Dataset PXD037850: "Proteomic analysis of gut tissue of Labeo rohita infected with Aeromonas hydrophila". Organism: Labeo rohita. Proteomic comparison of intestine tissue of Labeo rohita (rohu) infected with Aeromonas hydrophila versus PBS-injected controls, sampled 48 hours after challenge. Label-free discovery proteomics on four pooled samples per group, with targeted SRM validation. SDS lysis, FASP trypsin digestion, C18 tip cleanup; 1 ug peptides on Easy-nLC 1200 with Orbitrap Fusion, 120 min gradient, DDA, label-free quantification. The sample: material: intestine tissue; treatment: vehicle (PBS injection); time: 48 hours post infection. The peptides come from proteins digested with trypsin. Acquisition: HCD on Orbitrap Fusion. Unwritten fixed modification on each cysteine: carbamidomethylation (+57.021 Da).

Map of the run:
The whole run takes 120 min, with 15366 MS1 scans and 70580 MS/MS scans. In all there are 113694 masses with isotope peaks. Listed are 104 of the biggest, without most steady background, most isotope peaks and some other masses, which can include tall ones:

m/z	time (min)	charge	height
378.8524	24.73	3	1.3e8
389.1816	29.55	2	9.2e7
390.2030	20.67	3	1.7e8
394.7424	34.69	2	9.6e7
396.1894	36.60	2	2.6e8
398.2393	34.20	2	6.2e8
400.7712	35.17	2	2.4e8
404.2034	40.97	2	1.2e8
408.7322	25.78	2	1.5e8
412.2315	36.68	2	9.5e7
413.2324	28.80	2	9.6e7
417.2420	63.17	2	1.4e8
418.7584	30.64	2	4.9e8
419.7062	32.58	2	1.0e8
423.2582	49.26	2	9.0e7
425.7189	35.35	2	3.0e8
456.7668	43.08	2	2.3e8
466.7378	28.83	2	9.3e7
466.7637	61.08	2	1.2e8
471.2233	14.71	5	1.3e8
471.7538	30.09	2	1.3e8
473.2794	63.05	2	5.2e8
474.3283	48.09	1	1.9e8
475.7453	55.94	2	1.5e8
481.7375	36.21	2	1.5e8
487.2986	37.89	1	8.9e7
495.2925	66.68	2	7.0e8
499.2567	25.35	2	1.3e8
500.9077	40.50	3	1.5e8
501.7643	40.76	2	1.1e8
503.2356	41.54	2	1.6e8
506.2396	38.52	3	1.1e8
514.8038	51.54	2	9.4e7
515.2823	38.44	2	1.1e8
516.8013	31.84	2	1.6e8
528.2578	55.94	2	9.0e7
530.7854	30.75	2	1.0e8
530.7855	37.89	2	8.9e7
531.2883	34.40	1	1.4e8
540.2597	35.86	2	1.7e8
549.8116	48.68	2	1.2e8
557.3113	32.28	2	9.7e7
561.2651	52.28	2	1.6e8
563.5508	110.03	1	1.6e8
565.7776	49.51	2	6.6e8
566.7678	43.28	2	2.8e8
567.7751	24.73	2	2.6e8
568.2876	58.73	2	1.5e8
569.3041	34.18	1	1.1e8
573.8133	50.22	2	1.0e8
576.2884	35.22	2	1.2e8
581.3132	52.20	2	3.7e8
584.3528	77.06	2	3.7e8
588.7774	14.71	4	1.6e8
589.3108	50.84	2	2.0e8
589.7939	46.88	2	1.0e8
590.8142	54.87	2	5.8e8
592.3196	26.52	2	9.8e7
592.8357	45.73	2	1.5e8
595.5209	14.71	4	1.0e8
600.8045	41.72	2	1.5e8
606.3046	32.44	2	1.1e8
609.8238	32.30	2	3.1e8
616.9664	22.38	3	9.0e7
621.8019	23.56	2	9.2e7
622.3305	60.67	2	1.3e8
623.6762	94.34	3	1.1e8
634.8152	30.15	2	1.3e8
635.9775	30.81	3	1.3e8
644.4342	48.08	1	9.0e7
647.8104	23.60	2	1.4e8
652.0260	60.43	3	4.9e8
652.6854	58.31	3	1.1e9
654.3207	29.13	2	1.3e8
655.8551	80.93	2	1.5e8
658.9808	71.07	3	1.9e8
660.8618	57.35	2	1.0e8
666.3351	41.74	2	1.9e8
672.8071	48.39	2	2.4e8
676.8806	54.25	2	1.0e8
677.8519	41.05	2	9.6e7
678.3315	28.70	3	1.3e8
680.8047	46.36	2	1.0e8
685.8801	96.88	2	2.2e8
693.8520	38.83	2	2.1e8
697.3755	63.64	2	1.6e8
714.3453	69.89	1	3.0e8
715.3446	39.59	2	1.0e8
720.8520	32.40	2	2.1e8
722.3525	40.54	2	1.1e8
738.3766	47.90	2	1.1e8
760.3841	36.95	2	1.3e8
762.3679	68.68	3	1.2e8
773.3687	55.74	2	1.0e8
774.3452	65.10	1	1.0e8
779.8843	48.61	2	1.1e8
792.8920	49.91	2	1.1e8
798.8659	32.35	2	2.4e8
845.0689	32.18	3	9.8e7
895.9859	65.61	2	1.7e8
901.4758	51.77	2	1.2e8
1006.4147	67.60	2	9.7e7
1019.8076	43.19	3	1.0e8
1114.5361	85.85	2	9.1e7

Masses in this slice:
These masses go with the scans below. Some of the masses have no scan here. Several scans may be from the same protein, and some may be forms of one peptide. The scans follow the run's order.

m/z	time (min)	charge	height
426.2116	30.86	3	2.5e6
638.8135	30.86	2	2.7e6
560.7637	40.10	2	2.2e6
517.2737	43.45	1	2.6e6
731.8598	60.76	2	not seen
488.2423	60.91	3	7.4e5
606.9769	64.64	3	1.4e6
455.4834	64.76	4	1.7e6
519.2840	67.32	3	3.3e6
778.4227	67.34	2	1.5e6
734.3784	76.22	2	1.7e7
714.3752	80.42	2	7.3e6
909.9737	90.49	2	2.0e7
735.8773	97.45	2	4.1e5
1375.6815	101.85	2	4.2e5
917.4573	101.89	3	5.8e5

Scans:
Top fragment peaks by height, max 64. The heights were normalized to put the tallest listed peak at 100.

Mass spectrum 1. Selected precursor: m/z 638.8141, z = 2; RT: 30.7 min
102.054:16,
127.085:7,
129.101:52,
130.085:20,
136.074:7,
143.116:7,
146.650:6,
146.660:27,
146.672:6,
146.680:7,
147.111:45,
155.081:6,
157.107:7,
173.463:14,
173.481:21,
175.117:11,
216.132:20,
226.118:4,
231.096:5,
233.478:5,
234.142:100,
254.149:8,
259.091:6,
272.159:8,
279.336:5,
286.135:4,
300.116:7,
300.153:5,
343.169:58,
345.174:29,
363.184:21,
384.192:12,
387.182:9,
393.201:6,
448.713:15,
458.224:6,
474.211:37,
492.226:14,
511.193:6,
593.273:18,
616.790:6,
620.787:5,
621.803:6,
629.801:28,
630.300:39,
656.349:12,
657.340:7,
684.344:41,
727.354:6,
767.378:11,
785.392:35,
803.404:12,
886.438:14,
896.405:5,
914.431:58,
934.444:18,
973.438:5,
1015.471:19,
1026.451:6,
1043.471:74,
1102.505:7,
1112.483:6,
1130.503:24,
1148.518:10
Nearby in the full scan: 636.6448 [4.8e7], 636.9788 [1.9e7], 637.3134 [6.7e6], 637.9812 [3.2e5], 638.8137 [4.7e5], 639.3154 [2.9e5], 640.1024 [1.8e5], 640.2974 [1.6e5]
Assignment: RADMPLTEESK [0.99]
Identified fragments: {"234.142": "y2", "1043.471": "b9", "343.169": "b3", "914.431": "b8", "129.101": "y1-H2O", "147.111": "y1", "684.344": "b6", "630.300": "prec-NH3^2", "474.211": "b4", "785.392": "b7", "345.174": "y3-H2O", "629.801": "prec-H2O^2", "1130.503": "b10", "363.184": "y3", "216.132": "y2-H2O", "130.085": "y1-NH3", "1015.471": "a9", "934.444": "y8", "593.273": "y5", "102.054": "immonium E", "448.713": "b8-H2O^2", "886.438": "a8", "492.226": "y4", "656.349": "a6", "384.192": "b7-H2O^2", "803.404": "y7", "767.378": "b7-H2O", "1102.505": "y10-H2O", "393.201": "b7^2", "1026.451": "b9-NH3", "1112.483": "b10-H2O", "259.091": "int. EE", "231.096": "int. TE", "286.135": "b5^2"}

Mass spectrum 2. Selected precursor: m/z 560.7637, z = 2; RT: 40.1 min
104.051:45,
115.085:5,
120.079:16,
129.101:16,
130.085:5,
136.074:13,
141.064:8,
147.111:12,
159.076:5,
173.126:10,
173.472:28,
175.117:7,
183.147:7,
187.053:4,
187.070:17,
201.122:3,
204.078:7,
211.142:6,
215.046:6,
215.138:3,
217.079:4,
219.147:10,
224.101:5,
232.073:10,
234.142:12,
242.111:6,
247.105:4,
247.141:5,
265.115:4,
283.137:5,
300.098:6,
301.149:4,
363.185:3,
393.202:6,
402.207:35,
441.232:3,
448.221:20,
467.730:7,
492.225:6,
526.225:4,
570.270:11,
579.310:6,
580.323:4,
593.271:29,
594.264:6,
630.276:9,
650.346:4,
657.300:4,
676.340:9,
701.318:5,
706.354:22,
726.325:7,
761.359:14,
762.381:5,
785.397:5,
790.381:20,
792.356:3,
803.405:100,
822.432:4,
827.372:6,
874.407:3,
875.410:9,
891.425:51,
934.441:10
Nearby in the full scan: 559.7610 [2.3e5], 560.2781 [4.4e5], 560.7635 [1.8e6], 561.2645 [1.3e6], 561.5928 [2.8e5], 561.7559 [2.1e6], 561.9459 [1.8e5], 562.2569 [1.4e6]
Relative to scan 1, the neutral mass is about 156.10 Da lighter. Shared peaks include that scan's y1, y2, y3, y4, y5, y7 and y8. Moved by the same mass: that scan's b3 to 187.070 (b2 here).
Assignment: ADMPLTEESK [0.99]
Identified fragments: {"803.405": "y7", "104.051": "immonium M", "402.207": "y7^2", "593.271": "y5", "706.354": "y6", "187.070": "b2", "129.101": "y1-H2O", "234.142": "y2", "147.111": "y1", "570.270": "int. PLTEE", "934.441": "y8", "467.730": "y8^2", "183.147": "int. PL-CO", "492.225": "y4", "211.142": "int. PL", "300.098": "b3-H2O", "393.202": "y7-H2O^2", "159.076": "a2", "785.397": "y7-H2O", "130.085": "y1-NH3", "217.079": "int. ES", "657.300": "int. PLTEES", "441.232": "int. PLTE", "363.185": "y3", "215.138": "int. LT"}

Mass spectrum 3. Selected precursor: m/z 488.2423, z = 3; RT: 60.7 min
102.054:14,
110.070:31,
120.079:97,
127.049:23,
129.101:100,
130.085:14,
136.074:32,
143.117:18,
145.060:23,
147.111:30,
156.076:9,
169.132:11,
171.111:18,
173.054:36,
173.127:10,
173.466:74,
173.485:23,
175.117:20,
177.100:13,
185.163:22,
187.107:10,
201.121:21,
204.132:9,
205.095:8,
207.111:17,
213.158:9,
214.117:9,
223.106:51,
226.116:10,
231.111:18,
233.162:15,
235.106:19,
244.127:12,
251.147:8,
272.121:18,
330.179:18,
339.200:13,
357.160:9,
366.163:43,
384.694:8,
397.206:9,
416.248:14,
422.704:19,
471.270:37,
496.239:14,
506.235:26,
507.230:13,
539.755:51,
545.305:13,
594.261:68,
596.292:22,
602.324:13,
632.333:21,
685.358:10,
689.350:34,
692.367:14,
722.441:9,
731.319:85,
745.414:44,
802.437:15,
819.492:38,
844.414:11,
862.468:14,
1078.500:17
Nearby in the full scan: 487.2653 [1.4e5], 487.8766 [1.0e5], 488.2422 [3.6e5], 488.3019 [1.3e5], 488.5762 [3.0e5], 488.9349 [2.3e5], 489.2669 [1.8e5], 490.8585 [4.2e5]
Assignment: GDVISFIHSNSMR [0.99]
Identified fragments: {"120.079": "immonium F", "731.319": "y6", "594.261": "y5", "539.755": "y9^2", "366.163": "y6^2", "173.054": "b2", "110.070": "immonium H", "145.060": "a2", "596.292": "y10^2", "175.117": "y1", "422.704": "y7^2", "272.121": "b3", "1078.500": "y9", "496.239": "y8^2", "507.230": "y4", "244.127": "a3", "357.160": "y6-H2O^2"}

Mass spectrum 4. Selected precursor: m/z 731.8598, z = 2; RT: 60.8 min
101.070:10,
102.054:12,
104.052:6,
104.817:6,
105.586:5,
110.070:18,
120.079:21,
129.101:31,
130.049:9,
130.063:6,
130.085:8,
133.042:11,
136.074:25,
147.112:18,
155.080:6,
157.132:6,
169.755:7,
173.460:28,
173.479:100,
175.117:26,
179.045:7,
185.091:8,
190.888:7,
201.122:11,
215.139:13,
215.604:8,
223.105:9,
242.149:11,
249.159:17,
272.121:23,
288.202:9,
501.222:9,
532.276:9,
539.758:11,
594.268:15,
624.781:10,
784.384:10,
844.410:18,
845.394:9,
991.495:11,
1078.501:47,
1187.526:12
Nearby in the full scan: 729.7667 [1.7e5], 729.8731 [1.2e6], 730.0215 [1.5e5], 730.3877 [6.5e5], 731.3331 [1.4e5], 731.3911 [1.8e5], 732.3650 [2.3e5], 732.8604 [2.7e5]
Same neutral mass as scan 3, in a different charge state and at about the same time. Shared peaks include scan 3's b3, y1, y5, y9 and y9^2.
Assignment: GDVISFIHSNSMR [0.99]
Identified fragments: {"1078.501": "y9", "175.117": "y1", "272.121": "b3", "120.079": "immonium F", "844.410": "y7", "110.070": "immonium H", "594.268": "y5", "991.495": "y8", "539.758": "y9^2", "104.052": "immonium M"}

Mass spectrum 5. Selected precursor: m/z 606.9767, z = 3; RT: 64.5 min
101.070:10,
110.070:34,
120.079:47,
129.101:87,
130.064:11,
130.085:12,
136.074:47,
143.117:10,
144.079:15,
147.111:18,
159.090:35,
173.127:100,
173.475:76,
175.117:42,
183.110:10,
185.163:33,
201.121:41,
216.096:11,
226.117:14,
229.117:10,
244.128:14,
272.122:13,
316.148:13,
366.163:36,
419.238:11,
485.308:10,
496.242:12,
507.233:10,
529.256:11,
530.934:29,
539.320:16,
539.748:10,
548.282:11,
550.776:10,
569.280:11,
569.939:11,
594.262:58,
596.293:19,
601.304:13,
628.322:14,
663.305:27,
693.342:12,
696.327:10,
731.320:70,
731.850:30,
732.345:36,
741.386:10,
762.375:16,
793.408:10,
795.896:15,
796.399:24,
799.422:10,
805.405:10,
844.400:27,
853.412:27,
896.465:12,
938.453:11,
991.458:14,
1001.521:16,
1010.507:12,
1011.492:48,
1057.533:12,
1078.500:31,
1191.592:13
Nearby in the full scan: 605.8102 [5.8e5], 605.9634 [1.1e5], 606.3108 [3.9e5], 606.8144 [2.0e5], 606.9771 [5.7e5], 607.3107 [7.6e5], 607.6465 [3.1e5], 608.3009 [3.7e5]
Relative to scan 3, this peptide measures about 356.20 Da heavier. The peaks in common include that scan's y4, y5, y6, y6^2, y8^2, y9, y9^2 and y10^2. Shifted by that mass: scan 3's b2 to 529.256 (b5 here), b3 to 628.322 (b6 here).
Assignment: LDKGDVISFIHSNSMR [0.99]
Identified fragments: {"731.320": "y6", "594.262": "y5", "120.079": "immonium F", "175.117": "y1", "201.121": "a2", "732.345": "y13^2+i", "366.163": "y6^2", "110.070": "immonium H", "1078.500": "y9", "731.850": "y13^2", "530.934": "y14^3", "853.412": "y15^2", "844.400": "y7", "796.399": "y14^2+i", "596.293": "y10^2", "795.896": "y14^2", "628.322": "b6", "991.458": "y8", "1191.592": "y10", "272.122": "int. GDV", "601.304": "prec-NH3^3", "496.242": "y8^2", "569.280": "y15^3", "529.256": "b5", "539.748": "y9^2", "507.233": "y4", "229.117": "b2"}

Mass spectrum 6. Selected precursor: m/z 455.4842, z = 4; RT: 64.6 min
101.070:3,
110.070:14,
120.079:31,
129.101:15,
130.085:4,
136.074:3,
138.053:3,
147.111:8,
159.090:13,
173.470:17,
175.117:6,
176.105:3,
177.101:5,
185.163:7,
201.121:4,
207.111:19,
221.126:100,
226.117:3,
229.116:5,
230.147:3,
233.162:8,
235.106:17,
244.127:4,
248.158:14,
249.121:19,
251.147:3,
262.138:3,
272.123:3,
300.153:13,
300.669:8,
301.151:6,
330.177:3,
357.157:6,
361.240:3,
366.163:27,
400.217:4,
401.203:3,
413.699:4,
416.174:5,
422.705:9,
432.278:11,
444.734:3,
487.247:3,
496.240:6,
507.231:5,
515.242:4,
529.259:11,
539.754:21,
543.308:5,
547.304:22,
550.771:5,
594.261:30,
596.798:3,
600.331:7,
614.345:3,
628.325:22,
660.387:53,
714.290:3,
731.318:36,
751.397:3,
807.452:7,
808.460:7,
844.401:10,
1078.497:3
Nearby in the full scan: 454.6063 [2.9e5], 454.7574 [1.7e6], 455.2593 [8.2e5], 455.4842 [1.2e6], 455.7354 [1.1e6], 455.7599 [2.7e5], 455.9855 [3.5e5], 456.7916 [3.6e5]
The same neutral mass as scan 5, at another charge and at about the same time. Shared peaks include scan 5's y4, y5, y6, y6^2, y7, y8^2, y9 and y9^2.
Assignment: LDKGDVISFIHSNSMR [0.99]
Identified fragments: {"731.318": "y6", "120.079": "immonium F", "594.261": "y5", "366.163": "y6^2", "628.325": "b6", "539.754": "y9^2", "110.070": "immonium H", "529.259": "b5", "844.401": "y7", "422.705": "y7^2", "600.331": "a6", "175.117": "y1", "301.151": "int. DKG", "357.157": "y6-H2O^2", "496.240": "y8^2", "507.231": "y4", "229.116": "b2", "416.174": "int. DKGD", "400.217": "int. KGDV", "413.699": "y7-H2O^2", "201.121": "a2", "1078.497": "y9", "272.123": "int. GDV", "714.290": "y6-NH3"}
Apparently also in the isolation window: TFIDALTK [z=2] - y1 147.111, y2 248.158, b2 249.121, y3 361.240, y4 432.278, y5 547.304, y6 660.387, y7 807.452

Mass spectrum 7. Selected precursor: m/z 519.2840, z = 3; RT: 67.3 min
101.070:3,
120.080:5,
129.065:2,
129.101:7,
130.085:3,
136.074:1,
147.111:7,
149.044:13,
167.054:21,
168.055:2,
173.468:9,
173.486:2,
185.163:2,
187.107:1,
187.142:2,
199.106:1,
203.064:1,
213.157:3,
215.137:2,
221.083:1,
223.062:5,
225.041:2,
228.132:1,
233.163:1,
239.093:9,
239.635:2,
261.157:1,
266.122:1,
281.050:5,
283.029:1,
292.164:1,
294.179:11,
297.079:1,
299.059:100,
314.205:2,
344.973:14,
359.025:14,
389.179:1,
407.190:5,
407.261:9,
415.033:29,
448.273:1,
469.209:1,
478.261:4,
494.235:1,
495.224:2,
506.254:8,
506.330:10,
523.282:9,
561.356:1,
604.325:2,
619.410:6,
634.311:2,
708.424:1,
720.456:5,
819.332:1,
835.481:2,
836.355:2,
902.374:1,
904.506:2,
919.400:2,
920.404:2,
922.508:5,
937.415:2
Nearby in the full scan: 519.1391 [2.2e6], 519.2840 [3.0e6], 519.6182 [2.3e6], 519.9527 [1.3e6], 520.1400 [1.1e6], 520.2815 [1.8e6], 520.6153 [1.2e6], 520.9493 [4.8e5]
Assignment: KYDVQSDTLVLFK [0.99]
Identified fragments: {"294.179": "y2", "506.330": "y4", "407.261": "y3", "506.254": "b4", "147.111": "y1", "129.101": "y1-H2O", "619.410": "y5", "720.456": "y6", "407.190": "b3", "922.508": "y8", "120.080": "immonium F", "478.261": "a4", "130.085": "y1-NH3", "101.070": "immonium Q", "835.481": "y7", "314.205": "int. TLV", "634.311": "b5", "937.415": "b8", "920.404": "b8-NH3", "836.355": "b7", "904.506": "y8-H2O", "919.400": "b8-H2O", "136.074": "immonium Y", "819.332": "b7-NH3", "469.209": "b8^2", "389.179": "b3-H2O", "292.164": "b2"}

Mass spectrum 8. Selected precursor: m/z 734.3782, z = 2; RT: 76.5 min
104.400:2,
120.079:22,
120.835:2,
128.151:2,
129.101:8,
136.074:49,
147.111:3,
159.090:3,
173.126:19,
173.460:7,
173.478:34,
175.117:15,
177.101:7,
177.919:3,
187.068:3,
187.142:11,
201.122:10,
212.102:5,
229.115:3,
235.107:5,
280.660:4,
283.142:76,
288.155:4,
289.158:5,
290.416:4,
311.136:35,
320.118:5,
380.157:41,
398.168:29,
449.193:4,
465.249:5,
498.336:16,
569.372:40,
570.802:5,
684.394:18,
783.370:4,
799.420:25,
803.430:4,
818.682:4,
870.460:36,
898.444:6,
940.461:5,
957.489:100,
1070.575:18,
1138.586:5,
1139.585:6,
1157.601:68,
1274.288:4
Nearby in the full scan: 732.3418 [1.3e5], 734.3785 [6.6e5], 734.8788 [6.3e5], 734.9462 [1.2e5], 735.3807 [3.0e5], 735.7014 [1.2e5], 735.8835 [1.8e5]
Assignment: YFSISADDAPIIR [0.99]
Identified fragments: {"957.489": "y9", "283.142": "a2", "1157.601": "y11", "136.074": "immonium Y", "380.157": "b3-H2O", "569.372": "y5", "870.460": "y8", "311.136": "b2", "398.168": "b3", "799.420": "y7", "120.079": "immonium F", "173.126": "int. SI-CO", "684.394": "y6", "1070.575": "y10", "498.336": "y4", "175.117": "y1", "201.122": "int. SI", "1139.585": "y11-H2O", "235.107": "int. FS", "940.461": "y9-NH3", "288.155": "int. SIS", "187.068": "int. AD"}

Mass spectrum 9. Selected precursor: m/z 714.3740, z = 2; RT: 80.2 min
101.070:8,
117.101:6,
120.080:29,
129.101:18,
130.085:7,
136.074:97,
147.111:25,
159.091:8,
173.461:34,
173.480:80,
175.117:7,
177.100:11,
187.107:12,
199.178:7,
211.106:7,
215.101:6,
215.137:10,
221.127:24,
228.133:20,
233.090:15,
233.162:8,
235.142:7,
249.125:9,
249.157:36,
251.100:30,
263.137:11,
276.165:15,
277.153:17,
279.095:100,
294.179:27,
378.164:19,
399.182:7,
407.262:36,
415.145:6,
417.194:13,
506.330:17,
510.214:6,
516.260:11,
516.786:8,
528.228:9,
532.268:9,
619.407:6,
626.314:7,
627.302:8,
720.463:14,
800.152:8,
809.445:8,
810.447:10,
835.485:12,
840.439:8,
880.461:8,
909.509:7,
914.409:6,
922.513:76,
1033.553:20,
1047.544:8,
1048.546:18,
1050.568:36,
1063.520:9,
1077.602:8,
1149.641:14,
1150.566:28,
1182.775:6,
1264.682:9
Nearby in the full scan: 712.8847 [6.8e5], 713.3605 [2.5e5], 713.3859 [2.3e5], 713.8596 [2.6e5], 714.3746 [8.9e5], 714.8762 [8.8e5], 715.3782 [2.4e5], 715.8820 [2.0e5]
Relative to scan 7, the neutral mass is about 128.10 Da lighter. The peaks in common include that scan's y1, y2, y3, y4, y5, y6, y7 and y8. Moved by the same mass: that scan's b3 to 279.095 (b2 here), b4 to 378.164 (b3 here).
Assignment: YDVQSDTLVLFK [0.99]
Identified fragments: {"279.095": "b2", "136.074": "immonium Y", "922.513": "y8", "1050.568": "y9", "407.262": "y3", "251.100": "a2", "120.080": "immonium F", "294.179": "y2", "147.111": "y1", "1033.553": "y9-NH3", "228.133": "int. VQ", "378.164": "b3", "129.101": "y1-H2O", "277.153": "y2-NH3", "506.330": "y4", "1149.641": "y10", "720.463": "y6", "417.194": "int. SDTL", "187.107": "int. DV-CO", "835.485": "y7", "215.137": "int. TL", "1264.682": "y11", "101.070": "immonium Q", "516.786": "y9-H2O^2", "130.085": "y1-NH3", "215.101": "int. DV", "619.407": "y5"}

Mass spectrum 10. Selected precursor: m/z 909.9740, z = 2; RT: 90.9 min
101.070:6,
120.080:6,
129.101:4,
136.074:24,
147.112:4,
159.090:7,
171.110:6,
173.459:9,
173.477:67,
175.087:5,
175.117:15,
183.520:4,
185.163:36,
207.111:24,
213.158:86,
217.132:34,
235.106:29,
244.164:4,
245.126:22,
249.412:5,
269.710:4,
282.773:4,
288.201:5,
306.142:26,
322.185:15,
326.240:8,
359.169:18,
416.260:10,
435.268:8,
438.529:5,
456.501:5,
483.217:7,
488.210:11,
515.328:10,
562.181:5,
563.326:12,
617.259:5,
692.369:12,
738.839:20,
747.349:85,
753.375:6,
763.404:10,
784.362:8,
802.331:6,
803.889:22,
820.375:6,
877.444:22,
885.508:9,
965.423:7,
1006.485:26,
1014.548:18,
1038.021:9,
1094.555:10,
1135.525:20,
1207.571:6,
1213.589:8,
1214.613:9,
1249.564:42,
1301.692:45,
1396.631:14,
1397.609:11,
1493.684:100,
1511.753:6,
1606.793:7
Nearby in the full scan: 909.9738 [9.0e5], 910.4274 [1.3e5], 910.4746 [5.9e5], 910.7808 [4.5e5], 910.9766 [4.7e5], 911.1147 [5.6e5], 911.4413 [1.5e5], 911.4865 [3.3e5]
Assignment: LVIPFNEENAEQIFR [0.99]
Identified fragments: {"1493.684": "y12", "213.158": "b2", "747.349": "y12^2", "1249.564": "y10", "185.163": "a2", "217.132": "int. PF-CO", "1006.485": "y8", "877.444": "y7", "245.126": "int. PF", "803.889": "y13^2", "738.839": "y12-NH3^2", "1135.525": "y9", "359.169": "int. PFN", "322.185": "y2", "175.117": "y1", "1396.631": "y11", "692.369": "y5", "563.326": "y4", "488.210": "int. PFNE", "763.404": "y6", "435.268": "y3", "326.240": "b3", "101.070": "immonium Q", "120.080": "immonium F"}

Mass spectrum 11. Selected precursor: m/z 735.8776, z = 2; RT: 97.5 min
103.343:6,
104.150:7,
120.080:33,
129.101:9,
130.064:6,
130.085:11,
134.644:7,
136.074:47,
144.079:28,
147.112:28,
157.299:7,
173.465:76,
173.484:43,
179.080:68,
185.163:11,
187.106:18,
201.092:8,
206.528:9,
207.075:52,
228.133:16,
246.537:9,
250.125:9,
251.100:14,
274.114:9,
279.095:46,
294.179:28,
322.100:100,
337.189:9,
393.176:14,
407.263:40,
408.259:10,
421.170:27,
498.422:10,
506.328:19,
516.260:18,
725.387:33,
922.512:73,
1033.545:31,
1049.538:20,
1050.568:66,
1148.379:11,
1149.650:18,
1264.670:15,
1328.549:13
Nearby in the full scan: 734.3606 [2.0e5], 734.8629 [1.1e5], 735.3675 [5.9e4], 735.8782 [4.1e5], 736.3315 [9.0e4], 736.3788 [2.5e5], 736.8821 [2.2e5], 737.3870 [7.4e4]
Compared with scan 9, the neutral mass is about 43.01 Da heavier. Shared peaks include that scan's y1, y2, y3, y4, y8, y9, y10 and y11. Shifted by that mass: that scan's b2 to 322.100, b3 to 421.170.
Assignment: [Carbamyl]-YDVQSDTLVLFK [0.85]; another sequence or form [0.15]
Identified fragments: {"322.100": "b2", "922.512": "y8", "179.080": "a1", "1050.568": "y9", "207.075": "b1", "136.074": "immonium Y", "407.263": "y3", "120.080": "immonium F", "1033.545": "y9-NH3", "147.112": "y1", "294.179": "y2", "421.170": "b3", "506.328": "y4", "1149.650": "y10", "228.133": "int. VQ", "1264.670": "y11", "393.176": "a3", "130.085": "y1-NH3", "129.101": "y1-H2O"}

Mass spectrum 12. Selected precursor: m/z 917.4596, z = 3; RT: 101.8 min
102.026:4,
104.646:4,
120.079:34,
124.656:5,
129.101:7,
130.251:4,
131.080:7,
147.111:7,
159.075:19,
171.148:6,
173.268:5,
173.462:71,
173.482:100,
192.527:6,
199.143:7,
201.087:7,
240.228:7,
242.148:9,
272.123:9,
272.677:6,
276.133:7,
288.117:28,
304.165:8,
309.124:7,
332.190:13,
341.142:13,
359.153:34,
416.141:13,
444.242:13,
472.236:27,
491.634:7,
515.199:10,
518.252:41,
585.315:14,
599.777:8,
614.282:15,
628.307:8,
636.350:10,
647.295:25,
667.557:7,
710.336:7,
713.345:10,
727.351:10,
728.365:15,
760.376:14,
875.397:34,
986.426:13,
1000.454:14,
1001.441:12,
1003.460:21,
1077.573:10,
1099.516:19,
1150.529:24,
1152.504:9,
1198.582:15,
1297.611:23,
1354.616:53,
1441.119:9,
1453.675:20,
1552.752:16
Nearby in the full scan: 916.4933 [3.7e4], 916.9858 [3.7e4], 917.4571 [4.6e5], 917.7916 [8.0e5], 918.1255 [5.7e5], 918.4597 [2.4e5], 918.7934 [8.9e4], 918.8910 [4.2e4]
Assignment: SAEALLDANDVVVVGFFQDLEGENAK [0.99]
Identified fragments: {"1354.616": "y12", "518.252": "y5", "875.397": "y8", "120.079": "immonium F", "359.153": "b4", "288.117": "b3", "472.236": "b5", "647.295": "y6", "1150.529": "y10", "1003.460": "y9", "1453.675": "y13", "1099.516": "b11", "159.075": "b2", "1552.752": "y14", "1198.582": "b12", "585.315": "b6", "1000.454": "b10", "760.376": "y7", "444.242": "a5", "341.142": "b4-H2O", "986.426": "y9-NH3", "332.190": "y3", "416.141": "int. DAND", "727.351": "y13^2", "272.123": "int. AEA", "304.165": "int. VGF", "199.143": "int. VV", "129.101": "y1-H2O", "276.133": "int. FQ", "201.087": "int. AE", "131.080": "a2", "147.111": "y1", "171.148": "int. VV-CO"}

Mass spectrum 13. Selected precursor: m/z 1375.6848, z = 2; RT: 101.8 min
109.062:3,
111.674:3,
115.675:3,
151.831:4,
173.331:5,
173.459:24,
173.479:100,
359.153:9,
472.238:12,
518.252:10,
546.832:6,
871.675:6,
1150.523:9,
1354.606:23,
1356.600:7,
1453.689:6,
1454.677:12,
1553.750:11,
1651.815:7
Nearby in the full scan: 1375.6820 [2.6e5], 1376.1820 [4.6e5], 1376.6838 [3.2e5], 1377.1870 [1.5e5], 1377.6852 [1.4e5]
Same neutral mass as scan 12, in a different charge state and at about the same time. Shared peaks include scan 12's b4, b5, y5, y10, y12 and y13.
Assignment: SAEALLDANDVVVVGFFQDLEGENAK [0.90]
Identified fragments: {"1354.606": "y12", "472.238": "b5", "518.252": "y5", "359.153": "b4", "1150.523": "y10", "1651.815": "y15", "1453.689": "y13"}

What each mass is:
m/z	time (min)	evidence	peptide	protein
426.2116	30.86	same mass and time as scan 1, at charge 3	RADMPLTEESK	Protein disulfide-isomerase (A0ABQ8N100)
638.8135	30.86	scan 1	RADMPLTEESK	Protein disulfide-isomerase (A0ABQ8N100)
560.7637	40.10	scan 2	ADMPLTEESK	Protein disulfide-isomerase (A0ABQ8N100)
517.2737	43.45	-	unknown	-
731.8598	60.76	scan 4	GDVISFIHSNSMR	Protein disulfide-isomerase (A0ABQ8N100)
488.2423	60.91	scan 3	GDVISFIHSNSMR	Protein disulfide-isomerase (A0ABQ8N100)
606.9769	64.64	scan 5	LDKGDVISFIHSNSMR	Protein disulfide-isomerase (A0ABQ8N100)
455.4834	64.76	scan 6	LDKGDVISFIHSNSMR	Protein disulfide-isomerase (A0ABQ8N100)
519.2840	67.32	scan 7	KYDVQSDTLVLFK	Protein disulfide-isomerase (A0ABQ8N100)
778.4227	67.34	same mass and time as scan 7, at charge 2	KYDVQSDTLVLFK	Protein disulfide-isomerase (A0ABQ8N100)
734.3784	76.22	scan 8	YFSISADDAPIIR	Protein disulfide-isomerase (A0ABQ8N100)
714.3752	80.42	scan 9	YDVQSDTLVLFK	Protein disulfide-isomerase (A0ABQ8N100)
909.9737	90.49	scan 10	LVIPFNEENAEQIFR	Protein disulfide-isomerase (A0ABQ8N100)
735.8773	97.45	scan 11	[Carbamyl]-YDVQSDTLVLFK	Protein disulfide-isomerase (A0ABQ8N100)
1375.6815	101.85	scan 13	SAEALLDANDVVVVGFFQDLEGENAK	Protein disulfide-isomerase (A0ABQ8N100)
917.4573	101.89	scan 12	SAEALLDANDVVVVGFFQDLEGENAK	Protein disulfide-isomerase (A0ABQ8N100)

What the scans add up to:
- Scans 1, 2, 3, 4, 5, 6, 7, 8, 9, 10, 11, 12 and 13: 9 peptides of Protein disulfide-isomerase (H4Q32_005533, A0ABQ8N100). These scans cover residues 185-210, 235-247, 253-294 and 348-360 of its 587 residues.